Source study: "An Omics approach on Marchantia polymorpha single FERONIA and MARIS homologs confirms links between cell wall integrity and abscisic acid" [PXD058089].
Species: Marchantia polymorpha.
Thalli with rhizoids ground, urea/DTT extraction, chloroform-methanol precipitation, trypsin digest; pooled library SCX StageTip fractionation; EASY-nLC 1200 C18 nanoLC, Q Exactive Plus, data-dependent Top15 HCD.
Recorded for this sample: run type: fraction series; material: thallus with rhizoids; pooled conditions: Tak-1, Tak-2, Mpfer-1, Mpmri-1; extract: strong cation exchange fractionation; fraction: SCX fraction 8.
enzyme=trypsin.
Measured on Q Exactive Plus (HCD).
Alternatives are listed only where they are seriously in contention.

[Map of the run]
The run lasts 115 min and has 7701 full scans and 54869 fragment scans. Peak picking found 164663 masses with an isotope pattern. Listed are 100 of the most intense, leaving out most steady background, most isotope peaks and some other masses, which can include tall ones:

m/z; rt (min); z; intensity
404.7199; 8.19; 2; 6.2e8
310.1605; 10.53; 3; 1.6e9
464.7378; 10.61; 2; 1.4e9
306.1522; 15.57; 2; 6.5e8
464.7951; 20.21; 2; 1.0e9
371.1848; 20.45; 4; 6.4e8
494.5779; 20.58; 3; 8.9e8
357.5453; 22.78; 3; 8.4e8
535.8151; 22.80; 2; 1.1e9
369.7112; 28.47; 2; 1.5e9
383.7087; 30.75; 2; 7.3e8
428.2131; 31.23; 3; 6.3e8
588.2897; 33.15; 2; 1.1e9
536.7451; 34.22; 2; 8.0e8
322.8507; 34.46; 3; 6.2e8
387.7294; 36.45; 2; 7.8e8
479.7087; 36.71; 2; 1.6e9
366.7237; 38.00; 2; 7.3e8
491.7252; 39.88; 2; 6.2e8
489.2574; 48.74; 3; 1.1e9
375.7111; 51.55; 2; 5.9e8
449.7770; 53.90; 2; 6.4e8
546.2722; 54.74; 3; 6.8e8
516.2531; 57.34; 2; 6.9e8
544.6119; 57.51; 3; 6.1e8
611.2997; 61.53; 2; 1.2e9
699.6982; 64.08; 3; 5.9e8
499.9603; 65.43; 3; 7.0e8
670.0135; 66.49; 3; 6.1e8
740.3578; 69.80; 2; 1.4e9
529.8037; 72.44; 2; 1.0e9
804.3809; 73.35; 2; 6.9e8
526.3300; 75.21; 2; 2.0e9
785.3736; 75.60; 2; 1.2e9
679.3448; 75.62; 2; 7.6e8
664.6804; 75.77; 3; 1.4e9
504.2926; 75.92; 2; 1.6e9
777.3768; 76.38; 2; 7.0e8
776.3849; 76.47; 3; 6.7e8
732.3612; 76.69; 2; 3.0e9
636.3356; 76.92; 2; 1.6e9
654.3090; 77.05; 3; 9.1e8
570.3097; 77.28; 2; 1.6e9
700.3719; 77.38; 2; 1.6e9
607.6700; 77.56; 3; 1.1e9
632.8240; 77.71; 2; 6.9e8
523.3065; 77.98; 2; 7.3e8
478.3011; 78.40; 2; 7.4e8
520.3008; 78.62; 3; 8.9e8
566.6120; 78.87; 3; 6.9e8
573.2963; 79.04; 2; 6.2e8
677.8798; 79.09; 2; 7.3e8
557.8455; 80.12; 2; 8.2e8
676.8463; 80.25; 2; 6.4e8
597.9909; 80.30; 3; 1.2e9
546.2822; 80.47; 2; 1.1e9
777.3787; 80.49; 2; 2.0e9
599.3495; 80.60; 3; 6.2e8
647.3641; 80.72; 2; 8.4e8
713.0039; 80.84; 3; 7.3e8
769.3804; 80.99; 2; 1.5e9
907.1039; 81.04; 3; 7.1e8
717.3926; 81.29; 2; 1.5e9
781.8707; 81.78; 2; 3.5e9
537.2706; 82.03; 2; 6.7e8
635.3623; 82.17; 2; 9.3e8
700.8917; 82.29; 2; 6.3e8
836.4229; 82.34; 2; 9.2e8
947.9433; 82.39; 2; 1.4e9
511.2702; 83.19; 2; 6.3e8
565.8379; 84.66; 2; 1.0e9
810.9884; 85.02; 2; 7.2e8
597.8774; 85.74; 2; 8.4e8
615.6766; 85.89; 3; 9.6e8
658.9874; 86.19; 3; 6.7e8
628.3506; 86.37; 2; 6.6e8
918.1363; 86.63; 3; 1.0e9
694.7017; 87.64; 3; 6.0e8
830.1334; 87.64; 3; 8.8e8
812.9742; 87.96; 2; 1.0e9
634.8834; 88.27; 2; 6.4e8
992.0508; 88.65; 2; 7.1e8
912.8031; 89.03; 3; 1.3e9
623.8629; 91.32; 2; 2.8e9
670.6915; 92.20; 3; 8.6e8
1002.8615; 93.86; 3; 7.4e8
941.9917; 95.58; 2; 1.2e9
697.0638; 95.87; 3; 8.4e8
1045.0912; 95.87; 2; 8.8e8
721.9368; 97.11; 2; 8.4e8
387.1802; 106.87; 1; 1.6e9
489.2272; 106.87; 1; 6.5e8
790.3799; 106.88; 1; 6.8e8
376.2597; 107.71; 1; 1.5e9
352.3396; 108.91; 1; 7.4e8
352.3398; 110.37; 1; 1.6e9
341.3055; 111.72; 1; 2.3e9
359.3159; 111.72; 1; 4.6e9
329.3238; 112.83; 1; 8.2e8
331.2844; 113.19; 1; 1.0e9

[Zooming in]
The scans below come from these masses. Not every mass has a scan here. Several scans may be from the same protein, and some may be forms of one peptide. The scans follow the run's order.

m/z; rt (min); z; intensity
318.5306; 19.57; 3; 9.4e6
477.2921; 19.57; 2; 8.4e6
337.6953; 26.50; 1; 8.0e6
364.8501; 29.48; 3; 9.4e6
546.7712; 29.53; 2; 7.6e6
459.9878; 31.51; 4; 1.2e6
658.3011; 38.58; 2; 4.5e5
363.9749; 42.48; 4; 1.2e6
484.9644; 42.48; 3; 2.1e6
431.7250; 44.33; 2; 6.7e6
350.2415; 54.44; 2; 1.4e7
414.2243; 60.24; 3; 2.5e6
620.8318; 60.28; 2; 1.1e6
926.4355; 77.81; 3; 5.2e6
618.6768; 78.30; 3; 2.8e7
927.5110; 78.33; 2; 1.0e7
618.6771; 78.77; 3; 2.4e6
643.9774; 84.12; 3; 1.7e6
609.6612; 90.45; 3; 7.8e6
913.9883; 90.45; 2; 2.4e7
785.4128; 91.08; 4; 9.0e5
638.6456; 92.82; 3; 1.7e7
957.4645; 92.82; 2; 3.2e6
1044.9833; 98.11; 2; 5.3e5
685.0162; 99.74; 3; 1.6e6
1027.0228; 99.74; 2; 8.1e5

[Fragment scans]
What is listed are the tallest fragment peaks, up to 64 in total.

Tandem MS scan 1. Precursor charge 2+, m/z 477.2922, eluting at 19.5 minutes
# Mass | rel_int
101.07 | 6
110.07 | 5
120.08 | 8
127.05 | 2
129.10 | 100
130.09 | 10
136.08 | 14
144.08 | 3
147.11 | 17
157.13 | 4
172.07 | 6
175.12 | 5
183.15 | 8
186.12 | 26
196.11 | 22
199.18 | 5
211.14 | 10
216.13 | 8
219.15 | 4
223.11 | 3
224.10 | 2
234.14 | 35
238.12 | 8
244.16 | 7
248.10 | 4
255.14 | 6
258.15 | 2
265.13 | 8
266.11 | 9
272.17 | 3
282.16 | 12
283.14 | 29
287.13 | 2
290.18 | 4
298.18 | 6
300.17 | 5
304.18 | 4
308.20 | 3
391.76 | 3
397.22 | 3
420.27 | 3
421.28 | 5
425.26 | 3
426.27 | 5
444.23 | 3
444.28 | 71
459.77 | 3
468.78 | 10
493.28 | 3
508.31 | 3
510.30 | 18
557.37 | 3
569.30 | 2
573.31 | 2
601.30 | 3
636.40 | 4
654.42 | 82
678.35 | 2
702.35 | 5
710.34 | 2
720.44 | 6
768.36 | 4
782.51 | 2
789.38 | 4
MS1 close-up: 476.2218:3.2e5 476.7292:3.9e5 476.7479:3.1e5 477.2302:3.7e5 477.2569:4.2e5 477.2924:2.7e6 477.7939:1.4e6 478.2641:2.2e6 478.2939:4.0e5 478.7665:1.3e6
First choice: NGKPIPISK
Estimated confidence: 99%
Alternative assignments: -
Fragment assignments:
- y1-H2O, 129.10
- y6, 654.42
- y4, 444.28
- y2, 234.14
- b3-NH3, 283.14
- internal GK, 186.12
- b5, 510.30
- y1, 147.11
- b3-H2O, 282.16
- precursor-NH3²⁺, 468.78
- y1-NH3, 130.09
- internal PI, 211.14
- internal PI-CO, 183.15
- y2-H2O, 216.13
- b2, 172.07
- internal PIS, 298.18
- b7, 720.44
- y4-H2O, 426.27
- b3, 300.17
- internal PIPI, 421.28
- b6²⁺, 304.18
- y6-H2O, 636.40
- y5, 557.37
- internal PIP, 308.20
- y7²⁺, 391.76
- b5-NH3, 493.28
- a2, 144.08
- b4, 397.22
- a3, 272.17
- y8²⁺, 420.27
- internal PIPIS, 508.31
- y7, 782.51

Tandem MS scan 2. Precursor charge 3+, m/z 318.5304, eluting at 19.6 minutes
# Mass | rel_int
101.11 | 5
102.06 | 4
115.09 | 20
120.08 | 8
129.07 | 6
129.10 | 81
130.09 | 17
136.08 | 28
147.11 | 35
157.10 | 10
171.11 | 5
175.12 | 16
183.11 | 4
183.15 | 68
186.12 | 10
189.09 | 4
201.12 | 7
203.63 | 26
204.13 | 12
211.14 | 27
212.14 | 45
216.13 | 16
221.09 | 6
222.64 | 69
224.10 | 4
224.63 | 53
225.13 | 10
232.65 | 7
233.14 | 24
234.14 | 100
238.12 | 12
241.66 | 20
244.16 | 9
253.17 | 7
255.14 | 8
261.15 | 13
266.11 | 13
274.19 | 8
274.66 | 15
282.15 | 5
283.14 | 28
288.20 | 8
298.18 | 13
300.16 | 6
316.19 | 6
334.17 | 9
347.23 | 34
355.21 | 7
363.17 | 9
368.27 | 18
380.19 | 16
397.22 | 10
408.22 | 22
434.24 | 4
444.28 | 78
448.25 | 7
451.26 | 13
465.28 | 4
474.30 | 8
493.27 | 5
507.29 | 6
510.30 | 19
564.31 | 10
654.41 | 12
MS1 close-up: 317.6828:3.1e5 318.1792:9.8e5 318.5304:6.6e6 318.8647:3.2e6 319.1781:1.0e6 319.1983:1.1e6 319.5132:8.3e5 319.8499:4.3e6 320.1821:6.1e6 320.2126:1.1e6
Same neutral mass as scan 1, in a different charge state and at about the same time. The peaks in common include that scan's b3, b4, b5, y1, y2, y4 and y6.
First choice: NGKPIPISK
Estimated confidence: 99%
Alternative assignments: -
Fragment assignments:
- y2, 234.14
- y1-H2O, 129.10
- y4, 444.28
- y4²⁺, 222.64
- y1, 147.11
- y3, 347.23
- b3-NH3, 283.14
- b5, 510.30
- y1-NH3, 130.09
- y2-H2O, 216.13
- b4-NH3, 380.19
- internal PIS, 298.18
- y6, 654.41
- b4, 397.22
- b3, 300.16
- b3-H2O, 282.15
- immonium K, 101.11
- b5-NH3, 493.27

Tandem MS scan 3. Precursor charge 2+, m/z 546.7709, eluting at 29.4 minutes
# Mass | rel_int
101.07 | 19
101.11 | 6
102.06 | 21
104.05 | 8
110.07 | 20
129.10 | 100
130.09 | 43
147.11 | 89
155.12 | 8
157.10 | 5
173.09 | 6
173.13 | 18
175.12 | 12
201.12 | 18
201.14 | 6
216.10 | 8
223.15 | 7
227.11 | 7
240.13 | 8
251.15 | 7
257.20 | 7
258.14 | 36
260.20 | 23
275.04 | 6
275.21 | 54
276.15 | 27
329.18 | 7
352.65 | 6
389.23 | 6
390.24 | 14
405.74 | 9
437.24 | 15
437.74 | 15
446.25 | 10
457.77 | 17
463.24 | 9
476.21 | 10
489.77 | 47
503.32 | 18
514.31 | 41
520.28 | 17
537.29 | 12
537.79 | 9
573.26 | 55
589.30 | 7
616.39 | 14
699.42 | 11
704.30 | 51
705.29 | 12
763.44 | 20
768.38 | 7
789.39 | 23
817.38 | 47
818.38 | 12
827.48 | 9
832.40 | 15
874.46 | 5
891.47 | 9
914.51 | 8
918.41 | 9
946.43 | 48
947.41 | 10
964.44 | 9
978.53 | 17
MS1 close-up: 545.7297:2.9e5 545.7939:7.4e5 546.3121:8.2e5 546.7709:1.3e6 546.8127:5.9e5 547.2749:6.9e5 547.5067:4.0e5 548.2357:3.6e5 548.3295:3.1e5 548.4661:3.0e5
First choice: SRDVDMLEK
Estimated confidence: 95%
Alternative assignments: -
Fragment assignments:
- y1-H2O, 129.10
- y1, 147.11
- b5, 573.26
- b6, 704.30
- b8, 946.43
- b7, 817.38
- y1-NH3, 130.09
- y2-H2O, 258.14
- y2, 276.15
- a7, 789.39
- immonium E, 102.06
- y4, 520.28
- immonium M, 104.05
- b2-NH3, 227.11
- immonium K, 101.11
- y3, 389.23
- b6²⁺, 352.65
Likely also present: LSQM(ox)ILDKK, charge 2, m/z 546.31; its peaks: b2 201.12, y2 275.21, b3 329.18, b4 476.21, y4 503.32, b5 589.30, y6 763.44, y8 978.53

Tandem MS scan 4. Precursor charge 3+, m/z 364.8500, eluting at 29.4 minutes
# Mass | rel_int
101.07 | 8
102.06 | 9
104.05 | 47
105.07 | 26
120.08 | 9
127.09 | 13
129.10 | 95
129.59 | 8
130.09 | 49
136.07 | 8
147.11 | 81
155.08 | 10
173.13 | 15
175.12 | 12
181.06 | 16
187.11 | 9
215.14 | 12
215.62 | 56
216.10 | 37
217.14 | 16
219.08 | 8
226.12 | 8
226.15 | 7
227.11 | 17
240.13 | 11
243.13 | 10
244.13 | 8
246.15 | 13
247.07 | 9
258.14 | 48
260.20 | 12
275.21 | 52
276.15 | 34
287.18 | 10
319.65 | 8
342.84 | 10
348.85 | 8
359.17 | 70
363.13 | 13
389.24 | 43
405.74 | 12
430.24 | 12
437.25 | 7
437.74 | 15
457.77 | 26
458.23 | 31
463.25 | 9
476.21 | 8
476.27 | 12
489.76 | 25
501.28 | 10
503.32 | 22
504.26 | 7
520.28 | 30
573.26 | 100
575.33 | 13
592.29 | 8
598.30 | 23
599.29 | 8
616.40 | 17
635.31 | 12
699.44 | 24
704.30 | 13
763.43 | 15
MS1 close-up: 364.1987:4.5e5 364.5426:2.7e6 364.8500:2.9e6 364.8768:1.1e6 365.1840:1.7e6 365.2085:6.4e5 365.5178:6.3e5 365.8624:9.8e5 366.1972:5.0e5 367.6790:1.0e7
The same neutral mass as scan 3, in a different charge state and at about the same time. Shared peaks include that scan's b5, b6, y1, y2, y3 and y4.
First choice: SRDVDMLEK
Estimated confidence: 99%
Alternative assignments: -
Fragment assignments:
- b5, 573.26
- y1-H2O, 129.10
- y1, 147.11
- b3, 359.17
- y1-NH3, 130.09
- y2-H2O, 258.14
- immonium M, 104.05
- y3, 389.24
- y2, 276.15
- y4, 520.28
- b2-NH3, 227.11
- b6, 704.30
- internal LE-CO, 215.14
- y5, 635.31
- internal LE, 243.13
- internal DM, 247.07
- immonium E, 102.06
- internal DM-CO, 219.08

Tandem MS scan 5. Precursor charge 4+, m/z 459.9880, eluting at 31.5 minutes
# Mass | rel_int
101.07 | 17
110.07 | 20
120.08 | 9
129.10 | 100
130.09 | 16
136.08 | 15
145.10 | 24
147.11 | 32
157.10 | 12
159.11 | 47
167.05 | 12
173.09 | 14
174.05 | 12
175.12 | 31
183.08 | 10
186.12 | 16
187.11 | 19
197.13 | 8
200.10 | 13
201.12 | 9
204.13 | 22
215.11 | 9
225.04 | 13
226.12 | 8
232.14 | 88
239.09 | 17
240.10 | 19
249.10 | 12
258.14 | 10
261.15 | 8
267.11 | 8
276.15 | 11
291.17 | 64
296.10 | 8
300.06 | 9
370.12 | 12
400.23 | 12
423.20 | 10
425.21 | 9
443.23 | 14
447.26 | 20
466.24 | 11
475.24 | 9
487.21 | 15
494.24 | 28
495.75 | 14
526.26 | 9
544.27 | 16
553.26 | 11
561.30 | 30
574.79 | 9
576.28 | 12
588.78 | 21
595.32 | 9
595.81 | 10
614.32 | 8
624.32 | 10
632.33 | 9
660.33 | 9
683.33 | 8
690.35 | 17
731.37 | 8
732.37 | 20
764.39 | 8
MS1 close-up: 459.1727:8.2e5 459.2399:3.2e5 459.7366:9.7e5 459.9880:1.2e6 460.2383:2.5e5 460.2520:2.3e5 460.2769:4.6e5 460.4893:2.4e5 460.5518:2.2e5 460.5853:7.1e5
First choice: GVEHAPVGKDDAVNGVSGK with an M+1 precursor
Estimated confidence: 99%
Alternative assignments: -
Fragment assignments:
- a2, 129.10
- y3, 291.17
- y1, 147.11
- y6, 561.30
- b5, 494.24
- y2, 204.13
- b12²⁺, 588.78
- y5, 447.26
- immonium H, 110.07
- y2-NH3, 187.11
- b7, 690.35
- y2-H2O, 186.12
- y6-NH3, 544.27
- y1-NH3, 130.09
- b10²⁺, 495.75
- b2, 157.10
- internal EH-H2O, 249.10
- b11²⁺, 553.26
- b4, 423.20
- a3, 258.14
- y13-H2O²⁺, 614.32
- internal PV, 197.13
- internal EH, 267.11

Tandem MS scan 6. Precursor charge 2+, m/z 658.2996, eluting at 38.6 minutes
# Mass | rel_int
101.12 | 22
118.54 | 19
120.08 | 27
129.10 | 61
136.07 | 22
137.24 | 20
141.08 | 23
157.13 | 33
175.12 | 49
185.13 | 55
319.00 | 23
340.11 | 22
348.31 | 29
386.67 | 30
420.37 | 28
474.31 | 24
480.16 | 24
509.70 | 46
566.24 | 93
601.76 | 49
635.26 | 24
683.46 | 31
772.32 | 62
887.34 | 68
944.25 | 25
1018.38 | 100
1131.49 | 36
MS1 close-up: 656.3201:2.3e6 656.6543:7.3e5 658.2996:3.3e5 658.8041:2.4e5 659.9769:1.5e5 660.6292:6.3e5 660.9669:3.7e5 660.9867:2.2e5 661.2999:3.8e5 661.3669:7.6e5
First choice: LAIMDHDESER
Estimated confidence: 99%
Alternative assignments: -
Fragment assignments:
- y8, 1018.38
- y9²⁺, 566.24
- y7, 887.34
- y6, 772.32
- b2, 185.13
- y10²⁺, 601.76
- y1, 175.12
- y8²⁺, 509.70
- y9, 1131.49
- a2, 157.13
- y6²⁺, 386.67
- y5, 635.26

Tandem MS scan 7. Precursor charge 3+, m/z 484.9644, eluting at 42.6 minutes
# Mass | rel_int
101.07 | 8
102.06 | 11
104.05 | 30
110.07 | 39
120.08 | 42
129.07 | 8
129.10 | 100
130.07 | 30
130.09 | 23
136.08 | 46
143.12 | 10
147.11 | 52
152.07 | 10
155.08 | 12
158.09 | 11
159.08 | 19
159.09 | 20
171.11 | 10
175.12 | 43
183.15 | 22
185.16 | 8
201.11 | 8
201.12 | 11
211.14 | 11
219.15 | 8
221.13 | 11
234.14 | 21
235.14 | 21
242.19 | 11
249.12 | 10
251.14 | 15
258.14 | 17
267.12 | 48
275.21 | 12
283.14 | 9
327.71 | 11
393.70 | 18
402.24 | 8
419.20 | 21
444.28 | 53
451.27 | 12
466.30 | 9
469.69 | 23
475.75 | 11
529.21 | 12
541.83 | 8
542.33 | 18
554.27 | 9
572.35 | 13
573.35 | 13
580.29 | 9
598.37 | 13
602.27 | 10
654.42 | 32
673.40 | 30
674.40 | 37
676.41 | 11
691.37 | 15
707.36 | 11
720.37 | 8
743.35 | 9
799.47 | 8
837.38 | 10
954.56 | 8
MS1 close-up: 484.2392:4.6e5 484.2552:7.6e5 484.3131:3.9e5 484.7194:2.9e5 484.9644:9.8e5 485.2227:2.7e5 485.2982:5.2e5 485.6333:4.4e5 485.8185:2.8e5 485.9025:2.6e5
Compared with scan 1, this peptide measures about 499.30 Da heavier. The peaks in common include scan 1's y1, y2, y4 and y6. Shifted by that mass: that scan's b3 to 799.47 (b8 here).
First choice: TGVLKN(deam)GKPIPISK
Estimated confidence: 95%
Alternative assignments: -
Fragment assignments:
- y1-H2O, 129.10
- y4, 444.28
- y1, 147.11
- y6, 654.42
- y1-NH3, 130.09
- y2, 234.14
- b2, 159.08
- b3, 258.14
- y11²⁺, 598.37
- y6²⁺, 327.71
- y13²⁺, 676.41
- y9, 954.56
- y10²⁺, 541.83
- b8, 799.47

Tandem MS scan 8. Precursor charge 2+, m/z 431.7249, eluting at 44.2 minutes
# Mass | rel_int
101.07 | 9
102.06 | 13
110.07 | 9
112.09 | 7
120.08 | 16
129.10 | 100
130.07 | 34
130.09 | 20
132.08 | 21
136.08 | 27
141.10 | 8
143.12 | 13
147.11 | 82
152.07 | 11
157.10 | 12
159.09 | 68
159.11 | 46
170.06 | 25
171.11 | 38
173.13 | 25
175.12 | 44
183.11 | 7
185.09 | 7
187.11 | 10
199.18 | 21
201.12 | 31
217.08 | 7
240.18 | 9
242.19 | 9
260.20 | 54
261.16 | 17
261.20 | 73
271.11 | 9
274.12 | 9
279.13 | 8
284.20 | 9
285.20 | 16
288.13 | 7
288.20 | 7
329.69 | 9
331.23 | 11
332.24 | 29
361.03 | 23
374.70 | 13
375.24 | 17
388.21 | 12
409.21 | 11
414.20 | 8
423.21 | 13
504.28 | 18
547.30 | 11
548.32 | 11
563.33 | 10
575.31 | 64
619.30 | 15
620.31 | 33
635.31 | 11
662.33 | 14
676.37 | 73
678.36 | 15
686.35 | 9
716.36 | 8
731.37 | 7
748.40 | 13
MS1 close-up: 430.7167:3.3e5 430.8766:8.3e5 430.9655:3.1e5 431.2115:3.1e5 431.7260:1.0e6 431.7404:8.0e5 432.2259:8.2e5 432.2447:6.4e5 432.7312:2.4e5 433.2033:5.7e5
First choice: WTAESLR
Estimated confidence: 95%
Alternative assignments: -
Fragment assignments:
- y6, 676.37
- immonium W, 159.09
- y5, 575.31
- y1, 175.12
- y4, 504.28
- y3, 375.24
- immonium E, 102.06
- precursor-NH3²⁺, 423.21
- y2, 288.20
- b2, 288.13
- immonium R-NH3, 112.09

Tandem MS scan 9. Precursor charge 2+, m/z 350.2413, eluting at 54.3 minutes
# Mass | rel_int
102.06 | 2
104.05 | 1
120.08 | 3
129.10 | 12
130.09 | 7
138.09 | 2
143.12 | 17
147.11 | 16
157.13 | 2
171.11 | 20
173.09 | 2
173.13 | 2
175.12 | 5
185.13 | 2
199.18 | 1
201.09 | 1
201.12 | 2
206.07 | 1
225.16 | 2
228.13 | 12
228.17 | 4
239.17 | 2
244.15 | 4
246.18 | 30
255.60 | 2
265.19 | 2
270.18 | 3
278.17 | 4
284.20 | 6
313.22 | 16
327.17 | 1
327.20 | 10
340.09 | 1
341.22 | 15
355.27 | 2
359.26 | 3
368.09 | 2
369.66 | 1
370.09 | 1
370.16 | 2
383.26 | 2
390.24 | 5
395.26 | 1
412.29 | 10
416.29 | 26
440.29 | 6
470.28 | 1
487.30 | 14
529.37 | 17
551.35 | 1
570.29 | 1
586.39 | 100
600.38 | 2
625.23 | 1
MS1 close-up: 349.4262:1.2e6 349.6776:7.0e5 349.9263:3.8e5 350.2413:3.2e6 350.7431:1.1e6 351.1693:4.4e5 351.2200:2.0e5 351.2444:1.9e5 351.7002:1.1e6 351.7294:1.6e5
First choice: IGIGIVK
Estimated confidence: 95%
Alternative assignments: -
Fragment assignments:
- y6, 586.39
- y2, 246.18
- y4, 416.29
- b2, 171.11
- y5, 529.37
- a2, 143.12
- a4, 313.22
- y1, 147.11
- b4, 341.22
- y1-H2O, 129.10
- internal GIG, 228.13
- y1-NH3, 130.09
- b3, 284.20
- y2-H2O, 228.17
- internal GIV, 270.18
- y3, 359.26
- internal IGIV, 383.26
- y5²⁺, 265.19

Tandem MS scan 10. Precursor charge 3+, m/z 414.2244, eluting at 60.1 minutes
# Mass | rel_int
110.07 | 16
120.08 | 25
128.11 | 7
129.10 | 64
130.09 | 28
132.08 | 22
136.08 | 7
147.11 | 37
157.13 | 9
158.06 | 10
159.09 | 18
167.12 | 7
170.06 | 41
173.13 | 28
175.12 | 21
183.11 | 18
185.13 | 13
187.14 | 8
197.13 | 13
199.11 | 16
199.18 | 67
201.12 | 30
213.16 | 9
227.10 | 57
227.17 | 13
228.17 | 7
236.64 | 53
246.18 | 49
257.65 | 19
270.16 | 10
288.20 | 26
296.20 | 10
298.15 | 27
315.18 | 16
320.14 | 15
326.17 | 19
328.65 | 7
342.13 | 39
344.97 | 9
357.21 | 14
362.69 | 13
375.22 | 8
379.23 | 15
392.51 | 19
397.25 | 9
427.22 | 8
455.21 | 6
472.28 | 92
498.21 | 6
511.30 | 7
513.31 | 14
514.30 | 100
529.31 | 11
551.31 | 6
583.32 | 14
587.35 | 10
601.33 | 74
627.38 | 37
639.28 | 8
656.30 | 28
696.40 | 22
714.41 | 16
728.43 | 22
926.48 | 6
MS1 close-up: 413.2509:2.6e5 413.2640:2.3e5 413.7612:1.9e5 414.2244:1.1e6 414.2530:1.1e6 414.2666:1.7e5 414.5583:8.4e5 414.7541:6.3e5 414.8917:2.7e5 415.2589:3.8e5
First choice: WKPEDIPEVK
Estimated confidence: 99%
Alternative assignments: -
Fragment assignments:
- y4, 472.28
- y1-H2O, 129.10
- y4²⁺, 236.64
- y2, 246.18
- internal PED, 342.13
- y1, 147.11
- y1-NH3, 130.09
- b5, 656.30
- b2-NH3, 298.15
- internal DIP, 326.17
- immonium W, 159.09
- b2, 315.18
- b5-NH3²⁺, 320.14
- y3-H2O, 357.21
- y3, 375.22
- b5-NH3, 639.28
- b5²⁺, 328.65
- y2-H2O, 228.17
- internal PEDI, 455.21
- y8, 926.48

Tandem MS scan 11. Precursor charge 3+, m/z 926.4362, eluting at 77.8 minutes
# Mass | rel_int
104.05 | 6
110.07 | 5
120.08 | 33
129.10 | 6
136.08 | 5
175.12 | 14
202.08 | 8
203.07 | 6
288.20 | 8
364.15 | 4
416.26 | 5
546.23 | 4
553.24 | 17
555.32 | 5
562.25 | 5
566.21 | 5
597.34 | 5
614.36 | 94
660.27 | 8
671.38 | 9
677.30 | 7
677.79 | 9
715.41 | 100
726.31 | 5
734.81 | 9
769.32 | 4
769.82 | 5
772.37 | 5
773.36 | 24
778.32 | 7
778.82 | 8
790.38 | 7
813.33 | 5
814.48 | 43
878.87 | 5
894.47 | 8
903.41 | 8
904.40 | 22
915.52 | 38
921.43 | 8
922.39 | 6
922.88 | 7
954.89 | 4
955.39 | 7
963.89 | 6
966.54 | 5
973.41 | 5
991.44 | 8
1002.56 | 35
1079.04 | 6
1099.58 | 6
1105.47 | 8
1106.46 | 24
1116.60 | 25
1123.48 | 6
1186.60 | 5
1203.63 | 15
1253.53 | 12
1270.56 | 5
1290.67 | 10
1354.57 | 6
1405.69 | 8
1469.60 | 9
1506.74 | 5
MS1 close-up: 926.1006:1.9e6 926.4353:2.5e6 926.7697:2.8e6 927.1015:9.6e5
First choice: QPAHENLMSDFTDSSNSTVTPTQLR with an M+1 precursor
Estimated confidence: 99%
Alternative assignments: -
Fragment assignments:
- y6, 715.41
- y5, 614.36
- y7, 814.48
- y8, 915.52
- y9, 1002.56
- immonium F, 120.08
- y10, 1116.60
- b7-NH3, 773.36
- b10-NH3, 1106.46
- b8-NH3, 904.40
- b10-H2O²⁺, 553.24
- y11, 1203.63
- y1, 175.12
- b11-NH3, 1253.53
- y12, 1290.67
- b12-NH3²⁺, 677.79
- b13-H2O²⁺, 734.81
- b13-NH3, 1469.60
- y2, 288.20
- internal SN, 202.08
- y13, 1405.69
- b9-NH3, 991.44
- b6-NH3, 660.27
- b10-H2O, 1105.47
- b8, 921.43
- b8-H2O, 903.41
- b14-NH3²⁺, 778.82
- b6, 677.30
- b14-H2O²⁺, 778.32
- b7, 790.38
- b17-NH3²⁺, 922.88
- immonium M, 104.05
- b17-H2O²⁺, 922.39
- b12-NH3, 1354.57
- internal SD, 203.07
- b10, 1123.48
- y10-NH3, 1099.58
- y14, 1506.74
- b11, 1270.56
- b10²⁺, 562.25
- y11-NH3, 1186.60
- y5-NH3, 597.34
- b7-H2O, 772.37
- y3, 416.26
- b18-NH3²⁺, 973.41
- b16-H2O²⁺, 878.87
- immonium H, 110.07
- internal DFT, 364.15
- b5-NH3, 546.23

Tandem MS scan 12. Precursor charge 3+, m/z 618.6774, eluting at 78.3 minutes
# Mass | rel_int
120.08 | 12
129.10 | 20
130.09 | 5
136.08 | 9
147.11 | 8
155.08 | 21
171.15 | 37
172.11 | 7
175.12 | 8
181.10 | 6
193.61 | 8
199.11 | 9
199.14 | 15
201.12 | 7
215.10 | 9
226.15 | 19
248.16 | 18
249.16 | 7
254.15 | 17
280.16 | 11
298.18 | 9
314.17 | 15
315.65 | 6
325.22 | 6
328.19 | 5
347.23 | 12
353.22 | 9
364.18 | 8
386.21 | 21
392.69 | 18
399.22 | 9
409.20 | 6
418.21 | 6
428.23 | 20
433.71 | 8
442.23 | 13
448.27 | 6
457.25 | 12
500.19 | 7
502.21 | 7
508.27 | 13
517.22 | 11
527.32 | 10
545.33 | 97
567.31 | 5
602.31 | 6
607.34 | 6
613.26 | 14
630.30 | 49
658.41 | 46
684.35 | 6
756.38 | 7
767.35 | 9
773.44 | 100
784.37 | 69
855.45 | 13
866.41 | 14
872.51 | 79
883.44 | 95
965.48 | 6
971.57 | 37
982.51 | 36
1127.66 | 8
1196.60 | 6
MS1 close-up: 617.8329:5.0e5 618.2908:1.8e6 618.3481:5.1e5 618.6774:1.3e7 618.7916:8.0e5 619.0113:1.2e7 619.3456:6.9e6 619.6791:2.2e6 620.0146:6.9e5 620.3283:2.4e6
First choice: KNC(cam)NLPGVVVDLPTVTK
Estimated confidence: 99%
Alternative assignments: -
Fragment assignments:
- y7, 773.44
- y5, 545.33
- b8, 883.44
- y8, 872.51
- b7, 784.37
- b5, 630.30
- y6, 658.41
- y9, 971.57
- internal VV-CO, 171.15
- b9, 982.51
- internal PG, 155.08
- y1-H2O, 129.10
- y2, 248.16
- b7²⁺, 392.69
- internal PGV, 254.15
- internal VV, 199.14
- internal VVD, 314.17
- b8-NH3, 866.41
- a8, 855.45
- b8²⁺, 442.23
- y3, 347.23
- b4, 517.22
- internal PTV-H2O, 280.16
- y5-H2O, 527.32
- internal PGVV, 353.22
- internal PTV, 298.18
- internal PTVT, 399.22
- b7-NH3, 767.35
- internal VD, 215.10
- internal PT, 199.11
- y1, 147.11
- b8-NH3²⁺, 433.71
- b6²⁺, 364.18
- y11, 1127.66
- a7, 756.38
- internal TV, 201.12
- b4-NH3, 500.19
- internal NC(cam)NL, 502.21
- b5²⁺, 315.65
- b9-NH3, 965.48
- internal PT-H2O, 181.10
- b11, 1196.60
- a5, 602.31
- y4, 448.27
- internal VDL, 328.19
- y1-NH3, 130.09
- internal PGVVVD, 567.31

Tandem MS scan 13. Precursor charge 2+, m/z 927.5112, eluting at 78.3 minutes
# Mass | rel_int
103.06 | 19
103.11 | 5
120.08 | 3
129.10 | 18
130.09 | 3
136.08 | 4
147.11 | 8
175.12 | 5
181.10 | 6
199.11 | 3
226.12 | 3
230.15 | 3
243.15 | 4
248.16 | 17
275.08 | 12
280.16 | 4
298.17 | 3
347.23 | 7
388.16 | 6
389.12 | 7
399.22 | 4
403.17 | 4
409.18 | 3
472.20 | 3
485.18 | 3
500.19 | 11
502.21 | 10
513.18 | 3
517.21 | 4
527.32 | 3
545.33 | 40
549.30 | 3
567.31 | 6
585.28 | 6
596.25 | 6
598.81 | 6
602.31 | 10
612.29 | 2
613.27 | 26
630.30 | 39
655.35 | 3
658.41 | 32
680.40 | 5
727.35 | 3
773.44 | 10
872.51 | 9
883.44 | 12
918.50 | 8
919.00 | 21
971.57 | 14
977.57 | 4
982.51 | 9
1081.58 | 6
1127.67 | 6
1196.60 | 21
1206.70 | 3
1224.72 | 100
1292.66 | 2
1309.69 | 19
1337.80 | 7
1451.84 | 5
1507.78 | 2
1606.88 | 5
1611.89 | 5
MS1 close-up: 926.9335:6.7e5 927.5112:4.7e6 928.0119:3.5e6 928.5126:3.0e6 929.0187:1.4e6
The same neutral mass as scan 12, in a different charge state and at about the same time. Recurring here: that scan's y2, y3, y5, y6, y7, y8, y9 and y11.
First choice: KNC(cam)NLPGVVVDLPTVTK
Estimated confidence: 99%
Alternative assignments: -
Fragment assignments:
- y12, 1224.72
- y5, 545.33
- b5, 630.30
- y6, 658.41
- b5-NH3, 613.27
- precursor-NH3²⁺, 919.00
- b11, 1196.60
- b12, 1309.69
- y1-H2O, 129.10
- y2, 248.16
- y9, 971.57
- internal NC(cam), 275.08
- b8, 883.44
- b4-NH3, 500.19
- internal NC(cam)NL, 502.21
- a5, 602.31
- y7, 773.44
- y8, 872.51
- b9, 982.51
- precursor-H2O²⁺, 918.50
- y1, 147.11
- y3, 347.23
- internal NC(cam)N, 389.12
- y13, 1337.80
- internal PGVVVD, 567.31
- b11²⁺, 598.81
- b10, 1081.58
- internal C(cam)NL, 388.16
- y11, 1127.67
- internal PT-H2O, 181.10
- y15, 1611.89
- b15, 1606.88
- y14, 1451.84
- b2, 243.15
- internal PTV-H2O, 280.16
- b3, 403.17
- b4, 517.21
- internal PTVT, 399.22
- b2-NH3, 226.12
- internal PT, 199.11
- b12²⁺, 655.35
- y2-H2O, 230.15
- b6, 727.35
- y5-H2O, 527.32
- internal PTV, 298.17
- y12-H2O, 1206.70
- y1-NH3, 130.09
- b5-H2O, 612.29
- b14, 1507.78
- b12-NH3, 1292.66

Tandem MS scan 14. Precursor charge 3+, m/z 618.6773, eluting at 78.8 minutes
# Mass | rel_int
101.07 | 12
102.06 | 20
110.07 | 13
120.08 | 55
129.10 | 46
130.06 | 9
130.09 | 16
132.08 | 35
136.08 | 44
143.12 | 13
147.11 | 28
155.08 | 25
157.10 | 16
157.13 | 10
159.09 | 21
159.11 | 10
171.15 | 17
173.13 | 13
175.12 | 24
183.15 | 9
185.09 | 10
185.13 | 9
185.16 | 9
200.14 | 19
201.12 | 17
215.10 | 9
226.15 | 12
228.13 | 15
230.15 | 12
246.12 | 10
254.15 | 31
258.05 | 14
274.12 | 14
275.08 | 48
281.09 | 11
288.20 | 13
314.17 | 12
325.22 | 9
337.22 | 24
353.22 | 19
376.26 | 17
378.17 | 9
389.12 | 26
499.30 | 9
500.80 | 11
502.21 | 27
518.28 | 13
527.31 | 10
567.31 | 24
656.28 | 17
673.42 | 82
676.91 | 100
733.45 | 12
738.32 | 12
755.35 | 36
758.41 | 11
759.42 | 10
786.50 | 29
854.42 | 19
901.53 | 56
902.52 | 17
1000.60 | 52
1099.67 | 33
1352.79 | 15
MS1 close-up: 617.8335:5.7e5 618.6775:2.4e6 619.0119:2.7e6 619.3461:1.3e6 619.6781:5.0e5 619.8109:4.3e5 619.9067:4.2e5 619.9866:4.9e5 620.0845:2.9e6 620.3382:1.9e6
First choice: NC(cam)NLPGVVVDLPTVTKK
Estimated confidence: 99%
Alternative assignments: -
Fragment assignments:
- y13²⁺, 676.91
- y6, 673.42
- y8, 901.53
- y9, 1000.60
- b2, 275.08
- y1-H2O, 129.10
- b7, 755.35
- y10, 1099.67
- internal PGV, 254.15
- y7, 786.50
- y1, 147.11
- b4, 502.21
- b3, 389.12
- internal PG, 155.08
- internal PGVVVD, 567.31
- y6²⁺, 337.22
- b8, 854.42
- internal PGVV, 353.22
- internal NL-CO, 200.14
- y3, 376.26
- b6, 656.28
- internal TV, 201.12
- y1-NH3, 130.09
- internal GV, 157.10
- internal NL, 228.13
- b2-NH3, 258.05
- internal TV-CO, 173.13
- internal TK, 230.15
- y14²⁺, 733.45
- internal VVD, 314.17
- b7-NH3, 738.32
- y9²⁺, 500.80
- y15³⁺, 527.31
- internal VD, 215.10

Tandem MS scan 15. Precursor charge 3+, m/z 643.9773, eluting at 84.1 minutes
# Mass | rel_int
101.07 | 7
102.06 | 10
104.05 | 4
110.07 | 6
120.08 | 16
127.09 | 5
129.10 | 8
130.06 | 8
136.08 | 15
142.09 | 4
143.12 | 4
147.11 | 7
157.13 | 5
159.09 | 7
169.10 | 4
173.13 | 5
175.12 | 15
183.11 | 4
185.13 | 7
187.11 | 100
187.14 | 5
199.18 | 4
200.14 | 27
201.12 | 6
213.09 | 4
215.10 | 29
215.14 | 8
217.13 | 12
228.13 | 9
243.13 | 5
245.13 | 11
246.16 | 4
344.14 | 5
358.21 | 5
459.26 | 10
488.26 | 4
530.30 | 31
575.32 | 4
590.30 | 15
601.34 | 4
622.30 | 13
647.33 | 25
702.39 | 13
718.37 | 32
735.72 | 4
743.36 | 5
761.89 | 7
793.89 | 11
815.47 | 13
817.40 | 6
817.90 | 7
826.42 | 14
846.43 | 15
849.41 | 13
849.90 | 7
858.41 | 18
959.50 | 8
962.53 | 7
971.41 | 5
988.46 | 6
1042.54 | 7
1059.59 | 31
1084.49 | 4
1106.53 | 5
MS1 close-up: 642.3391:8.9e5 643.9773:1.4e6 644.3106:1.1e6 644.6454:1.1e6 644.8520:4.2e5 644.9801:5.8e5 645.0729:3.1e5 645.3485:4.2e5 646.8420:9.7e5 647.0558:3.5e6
First choice: DVETLEHM(ox)LQAGMNVAR
Estimated confidence: 99%
Alternative assignments: -
Fragment assignments:
- a2, 187.11
- y7, 718.37
- b2, 215.10
- y6, 647.33
- y15²⁺, 858.41
- y1, 175.12
- y5, 590.30
- y8, 846.43
- y15-CH4SO²⁺, 826.42
- y11²⁺, 622.30
- y15-H2O²⁺, 849.41
- y14²⁺, 793.89
- y4, 459.26
- immonium E, 102.06
- internal TL, 215.14
- y9, 959.50
- y14-CH4SO²⁺, 761.89
- immonium Q, 101.07
- y10-CH4SO, 1042.54
- y15-NH3²⁺, 849.90
- immonium H, 110.07
- b3, 344.14
- y13²⁺, 743.36
- internal LE, 243.13
- y10, 1106.53
- internal TL-CO, 187.14
- b8, 971.41
- immonium M, 104.05
- b9, 1084.49
- y2, 246.16
Likely also present: NLPFLTLQGAGR, charge 2, m/z 643.86; its peaks: b2 228.13, y5 488.26, y6 601.34, y7 702.39, y8 815.47, y9 962.53, y10 1059.59

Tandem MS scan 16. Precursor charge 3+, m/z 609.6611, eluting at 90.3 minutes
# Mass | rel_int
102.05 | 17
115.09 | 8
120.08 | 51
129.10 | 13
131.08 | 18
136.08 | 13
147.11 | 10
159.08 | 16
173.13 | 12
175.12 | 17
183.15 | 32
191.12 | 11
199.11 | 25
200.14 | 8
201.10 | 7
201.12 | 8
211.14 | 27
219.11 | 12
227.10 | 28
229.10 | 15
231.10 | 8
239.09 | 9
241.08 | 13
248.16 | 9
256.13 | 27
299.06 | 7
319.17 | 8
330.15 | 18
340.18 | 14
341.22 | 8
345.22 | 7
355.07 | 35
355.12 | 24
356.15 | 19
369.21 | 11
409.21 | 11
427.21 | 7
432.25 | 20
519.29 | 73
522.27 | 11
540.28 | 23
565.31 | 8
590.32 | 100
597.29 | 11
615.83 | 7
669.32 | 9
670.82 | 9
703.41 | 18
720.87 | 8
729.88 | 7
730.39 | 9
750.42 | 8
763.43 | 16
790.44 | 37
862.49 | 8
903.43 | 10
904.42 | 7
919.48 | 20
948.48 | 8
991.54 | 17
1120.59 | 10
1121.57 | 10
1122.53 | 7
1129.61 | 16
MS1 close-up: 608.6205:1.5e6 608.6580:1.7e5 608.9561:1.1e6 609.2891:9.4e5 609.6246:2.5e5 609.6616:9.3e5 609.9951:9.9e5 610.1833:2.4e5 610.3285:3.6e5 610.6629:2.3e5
First choice: SAPLPMTPLESLASSAVR
Estimated confidence: 99%
Alternative assignments: -
Fragment assignments:
- y6, 590.32
- y5, 519.29
- y8, 790.44
- b3, 256.13
- internal PLPMT, 540.28
- y4, 432.25
- y9, 919.48
- internal PMT, 330.15
- a2, 131.08
- y7, 703.41
- immonium E, 102.05
- y1, 175.12
- b2, 159.08
- y11, 1129.61
- internal PLE, 340.18
- b4, 369.21
- y14²⁺+i, 730.39
- internal PMTPLE, 669.32
- a4, 341.22
- y11²⁺, 565.31
- y14-H2O²⁺, 720.87
- y14²⁺, 729.88
- y12²⁺, 615.83
- y3, 345.22
- internal PLES, 427.21

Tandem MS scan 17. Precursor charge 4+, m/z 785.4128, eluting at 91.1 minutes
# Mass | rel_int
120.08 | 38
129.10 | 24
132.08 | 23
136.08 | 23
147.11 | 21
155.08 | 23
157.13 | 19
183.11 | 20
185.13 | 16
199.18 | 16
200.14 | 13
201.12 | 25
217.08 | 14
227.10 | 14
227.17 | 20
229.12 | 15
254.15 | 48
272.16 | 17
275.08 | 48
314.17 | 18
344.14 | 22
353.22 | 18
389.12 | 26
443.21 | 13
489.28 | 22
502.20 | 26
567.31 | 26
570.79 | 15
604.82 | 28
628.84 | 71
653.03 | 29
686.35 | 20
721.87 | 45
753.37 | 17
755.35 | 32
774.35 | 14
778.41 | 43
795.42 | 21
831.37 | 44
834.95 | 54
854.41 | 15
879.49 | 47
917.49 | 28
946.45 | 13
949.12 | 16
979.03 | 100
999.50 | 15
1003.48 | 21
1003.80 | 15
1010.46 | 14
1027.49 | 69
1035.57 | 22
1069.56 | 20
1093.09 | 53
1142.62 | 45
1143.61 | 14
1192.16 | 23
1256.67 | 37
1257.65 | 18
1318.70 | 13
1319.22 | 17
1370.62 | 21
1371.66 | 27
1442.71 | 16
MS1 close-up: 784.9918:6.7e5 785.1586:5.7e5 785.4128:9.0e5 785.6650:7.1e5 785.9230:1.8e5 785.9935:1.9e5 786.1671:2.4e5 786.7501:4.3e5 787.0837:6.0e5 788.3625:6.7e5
First choice: NC(cam)NLPGVVVDLPTVTKKDEDDILIWGVK with an M+1 precursor
Estimated confidence: 90%
Alternative assignments: -
Fragment assignments:
- y17²⁺, 979.03
- y19²⁺, 1093.09
- internal PGV, 254.15
- b2, 275.08
- y24³⁺, 879.49
- y20²⁺, 1142.62
- b7, 755.35
- y17³⁺, 653.03
- b4, 502.20
- internal PGVVVD, 567.31
- b3, 389.12
- y1-H2O, 129.10
- y21²⁺, 1192.16
- y4, 489.28
- internal DDI, 344.14
- y18²⁺, 1035.57
- y1, 147.11
- internal PGVV, 353.22
- internal VVD, 314.17
- b8, 854.41

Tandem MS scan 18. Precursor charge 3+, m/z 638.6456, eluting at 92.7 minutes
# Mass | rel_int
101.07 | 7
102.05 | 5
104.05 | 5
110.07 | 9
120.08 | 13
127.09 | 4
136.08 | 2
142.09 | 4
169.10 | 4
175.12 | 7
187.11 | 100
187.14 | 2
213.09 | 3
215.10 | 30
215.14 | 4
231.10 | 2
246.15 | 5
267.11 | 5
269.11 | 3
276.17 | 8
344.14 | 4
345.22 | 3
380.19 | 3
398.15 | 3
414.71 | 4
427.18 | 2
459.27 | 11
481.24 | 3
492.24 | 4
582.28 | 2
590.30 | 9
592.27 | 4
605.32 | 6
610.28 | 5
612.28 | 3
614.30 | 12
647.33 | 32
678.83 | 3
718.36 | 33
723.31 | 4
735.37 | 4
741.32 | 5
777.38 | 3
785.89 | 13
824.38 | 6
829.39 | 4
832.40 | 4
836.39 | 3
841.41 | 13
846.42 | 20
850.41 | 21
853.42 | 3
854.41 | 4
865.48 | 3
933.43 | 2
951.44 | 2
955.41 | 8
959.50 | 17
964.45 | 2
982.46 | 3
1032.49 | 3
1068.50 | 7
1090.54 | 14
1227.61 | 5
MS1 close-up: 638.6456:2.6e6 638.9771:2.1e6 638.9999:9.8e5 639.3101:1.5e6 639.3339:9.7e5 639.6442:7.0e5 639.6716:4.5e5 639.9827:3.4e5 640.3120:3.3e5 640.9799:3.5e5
Compared with scan 15, the neutral mass is about 16.00 Da lighter. Shared peaks include that scan's y1, y2, y4, y5, y6, y7, y8 and y9. Shifted by that mass, divided by the ion's charge: that scan's b8 to 955.41, b9 to 1068.50, y10 to 1090.54, y11²⁺ to 614.30, y13²⁺ to 735.37.
First choice: DVETLEHMLQAGMNVAR
Estimated confidence: 99%
Alternative assignments: -
Fragment assignments:
- a2, 187.11
- y7, 718.36
- y6, 647.33
- b2, 215.10
- y15²⁺, 850.41
- y8, 846.42
- y9, 959.50
- y10, 1090.54
- y15-H2O²⁺, 841.41
- y14²⁺, 785.89
- y11²⁺, 614.30
- y4, 459.27
- immonium H, 110.07
- y5, 590.30
- b8, 955.41
- y1, 175.12
- immonium Q, 101.07
- b9, 1068.50
- b7, 824.38
- immonium M, 104.05
- y11, 1227.61
- y2, 246.15
- immonium E, 102.05
- internal EH, 267.11
- y8-NH3, 829.39
- b3, 344.14
- internal TL, 215.14
- y13²⁺, 735.37
- internal ET-H2O, 213.09
- internal HM, 269.11
- internal LEH, 380.19
- y3, 345.22
- y12²⁺, 678.83
- internal TLEH, 481.24
- internal EHM, 398.15
- y14-NH3²⁺, 777.38
- internal TL-CO, 187.14
- b4-H2O, 427.18
- internal ET, 231.10
Likely also present: ELVDEHDIVFLLTDTR, charge 3, m/z 639.00; its peaks: y2 276.17, y4 492.24, y5 605.32, y7 865.48, b8 951.44

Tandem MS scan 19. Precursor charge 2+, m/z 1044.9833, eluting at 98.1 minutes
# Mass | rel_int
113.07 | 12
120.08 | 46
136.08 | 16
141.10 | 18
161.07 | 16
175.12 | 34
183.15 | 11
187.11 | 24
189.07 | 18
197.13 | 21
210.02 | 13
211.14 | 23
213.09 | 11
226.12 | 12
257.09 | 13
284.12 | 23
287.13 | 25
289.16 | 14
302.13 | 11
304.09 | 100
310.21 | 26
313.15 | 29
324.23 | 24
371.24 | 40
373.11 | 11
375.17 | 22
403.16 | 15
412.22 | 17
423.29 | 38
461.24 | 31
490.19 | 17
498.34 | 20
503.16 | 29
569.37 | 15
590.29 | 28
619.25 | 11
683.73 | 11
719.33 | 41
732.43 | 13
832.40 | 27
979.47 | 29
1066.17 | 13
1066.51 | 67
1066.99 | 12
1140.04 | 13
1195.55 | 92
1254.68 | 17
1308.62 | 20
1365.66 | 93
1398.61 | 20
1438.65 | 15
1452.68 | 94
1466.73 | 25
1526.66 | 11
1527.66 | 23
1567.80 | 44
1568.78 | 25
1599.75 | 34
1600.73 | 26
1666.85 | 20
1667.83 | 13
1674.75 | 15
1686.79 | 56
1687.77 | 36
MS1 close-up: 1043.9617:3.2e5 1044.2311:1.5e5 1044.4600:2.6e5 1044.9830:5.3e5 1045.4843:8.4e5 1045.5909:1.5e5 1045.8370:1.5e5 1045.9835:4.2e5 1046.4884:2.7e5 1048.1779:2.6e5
First choice: GMDVSFSGIESFIEETANR
Estimated confidence: 99%
Alternative assignments: -
Fragment assignments:
- b3, 304.09
- y13, 1452.68
- y12, 1365.66
- y10, 1195.55
- y9, 1066.51
- y15, 1686.79
- immonium F, 120.08
- y6, 719.33
- y14, 1599.75
- y1, 175.12
- y4, 461.24
- y8, 979.47
- y5, 590.29
- y7, 832.40
- internal TAN, 287.13
- internal VS, 187.11
- internal DVS-H2O, 284.12
- a4, 375.17
- b2, 189.07
- b5, 490.19
- a2, 161.07
- b4, 403.16
- y2, 289.16
- b6-H2O, 619.25
- internal DVS, 302.13

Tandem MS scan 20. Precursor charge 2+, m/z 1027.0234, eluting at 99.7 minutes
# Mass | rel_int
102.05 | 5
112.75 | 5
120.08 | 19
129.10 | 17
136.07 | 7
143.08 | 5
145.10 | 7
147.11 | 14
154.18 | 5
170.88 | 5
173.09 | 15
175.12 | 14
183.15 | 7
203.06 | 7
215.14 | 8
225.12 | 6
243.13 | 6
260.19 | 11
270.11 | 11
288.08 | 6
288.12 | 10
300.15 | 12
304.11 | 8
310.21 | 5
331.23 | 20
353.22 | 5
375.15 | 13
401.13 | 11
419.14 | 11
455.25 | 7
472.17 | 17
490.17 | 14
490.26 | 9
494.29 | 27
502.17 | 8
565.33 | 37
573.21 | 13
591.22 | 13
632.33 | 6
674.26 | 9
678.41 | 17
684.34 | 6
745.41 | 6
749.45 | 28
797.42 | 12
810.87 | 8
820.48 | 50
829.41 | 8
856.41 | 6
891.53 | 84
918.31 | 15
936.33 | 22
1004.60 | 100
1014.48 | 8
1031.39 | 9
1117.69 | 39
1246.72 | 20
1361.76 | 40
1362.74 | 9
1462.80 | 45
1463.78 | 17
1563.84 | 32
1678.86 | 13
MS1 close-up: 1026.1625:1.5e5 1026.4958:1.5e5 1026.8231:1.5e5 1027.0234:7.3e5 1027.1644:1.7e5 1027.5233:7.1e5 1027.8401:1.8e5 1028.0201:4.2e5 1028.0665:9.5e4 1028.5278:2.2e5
First choice: ATDSDTTDEILAAAIAYALK
Estimated confidence: 99%
Alternative assignments: -
Fragment assignments:
- y10, 1004.60
- y9, 891.53
- y8, 820.48
- y14, 1462.80
- y13, 1361.76
- y11, 1117.69
- y5, 565.33
- y15, 1563.84
- y7, 749.45
- y4, 494.29
- b9, 936.33
- y12, 1246.72
- y3, 331.23
- y6, 678.41
- y1-H2O, 129.10
- b5-H2O, 472.17
- b9-H2O, 918.31
- b2, 173.09
- y1, 147.11
- b5, 490.17
- b6, 591.22
- b4, 375.15
- b6-H2O, 573.21
- y16, 1678.86
- internal TDSD, 419.14
- y2, 260.19
- b3-H2O, 270.11
- b3, 288.12
- b7-H2O, 674.26
- b10-H2O, 1031.39
- internal EI-CO, 215.14
- internal TDS, 304.11
- immonium Y, 136.07
- internal DS, 203.06
- a2, 145.10
- internal EI-H2O, 225.12
- internal EI, 243.13
- immonium E, 102.05
- internal AA, 143.08

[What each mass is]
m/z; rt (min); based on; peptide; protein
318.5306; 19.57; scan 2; NGKPIPISK; Pyruvate kinase (A0A176W228)
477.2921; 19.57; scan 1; NGKPIPISK; Pyruvate kinase (A0A176W228)
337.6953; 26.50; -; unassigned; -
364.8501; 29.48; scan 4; SRDVDMLEK; a variant or close relative of Pyruvate kinase (A0A176W228)
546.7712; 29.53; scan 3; SRDVDMLEK; a variant or close relative of Pyruvate kinase (A0A176W228)
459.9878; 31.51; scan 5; GVEHAPVGKDDAVNGVSGK with an M+1 precursor; GCP2
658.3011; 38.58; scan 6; LAIMDHDESER; Glycosyltransferase (A0A176W4T1)
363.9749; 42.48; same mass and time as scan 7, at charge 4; TGVLKN(deam)GKPIPISK; Pyruvate kinase (A0A176W228)
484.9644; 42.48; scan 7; TGVLKN(deam)GKPIPISK; Pyruvate kinase (A0A176W228)
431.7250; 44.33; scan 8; WTAESLR; Glycosyltransferase (A0A176W4T1)
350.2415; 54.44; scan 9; IGIGIVK; GCP2
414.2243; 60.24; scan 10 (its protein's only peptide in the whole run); WKPEDIPEVK; homogentisate 1,2-dioxygenase (A0AAF6BD97) (rests on one peptide)
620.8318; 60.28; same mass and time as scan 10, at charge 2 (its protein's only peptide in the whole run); WKPEDIPEVK; homogentisate 1,2-dioxygenase (A0AAF6BD97) (rests on one peptide)
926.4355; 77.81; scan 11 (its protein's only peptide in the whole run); QPAHENLMSDFTDSSNSTVTPTQLR with an M+1 precursor; homogentisate 1,2-dioxygenase (A0AAF6BD97) (rests on one peptide)
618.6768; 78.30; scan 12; KNC(cam)NLPGVVVDLPTVTK; Pyruvate kinase (A0A176W228)
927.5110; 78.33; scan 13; KNC(cam)NLPGVVVDLPTVTK; Pyruvate kinase (A0A176W228)
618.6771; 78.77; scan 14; NC(cam)NLPGVVVDLPTVTKK; Pyruvate kinase (A0A176W228)
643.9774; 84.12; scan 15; DVETLEHM(ox)LQAGMNVAR; Pyruvate kinase (A0A176W228)
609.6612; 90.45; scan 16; SAPLPMTPLESLASSAVR; Pyruvate kinase (A0A176W228)
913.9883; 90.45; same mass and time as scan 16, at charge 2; SAPLPMTPLESLASSAVR; Pyruvate kinase (A0A176W228)
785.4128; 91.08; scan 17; NC(cam)NLPGVVVDLPTVTKKDEDDILIWGVK with an M+1 precursor; Pyruvate kinase (A0A176W228)
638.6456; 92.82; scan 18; DVETLEHMLQAGMNVAR; Pyruvate kinase (A0A176W228)
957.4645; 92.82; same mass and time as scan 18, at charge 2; DVETLEHMLQAGMNVAR; Pyruvate kinase (A0A176W228)
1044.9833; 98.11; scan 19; GMDVSFSGIESFIEETANR; GCP2
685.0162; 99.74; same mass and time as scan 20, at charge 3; ATDSDTTDEILAAAIAYALK; Pyruvate kinase (A0A176W228)
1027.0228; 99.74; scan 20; ATDSDTTDEILAAAIAYALK; Pyruvate kinase (A0A176W228)

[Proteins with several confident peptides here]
- Scans 1, 2, 3, 4, 7, 12, 13, 14, 15, 16, 17, 18 and 20: 9 peptides of Pyruvate kinase (AXG93_626s1010, A0A176W228) or of its close relatives.
- Scans 5, 9 and 19: 3 peptides of Glycoprotease 2 (GCP2, A0A176WL81). These scans cover residues 13-19, 199-217 and 335-353 of its 370 residues.
- Scans 6 and 8: 2 peptides of Glycosyltransferase (AXG93_2520s1170, A0A176W4T1). These scans cover residues 87-97 and 370-376 of its 547 residues.
- Scans 10 and 11: 2 peptides of homogentisate 1,2-dioxygenase (Mp_5g00020, A0AAF6BD97). These scans cover residues 118-152 of its 489 residues.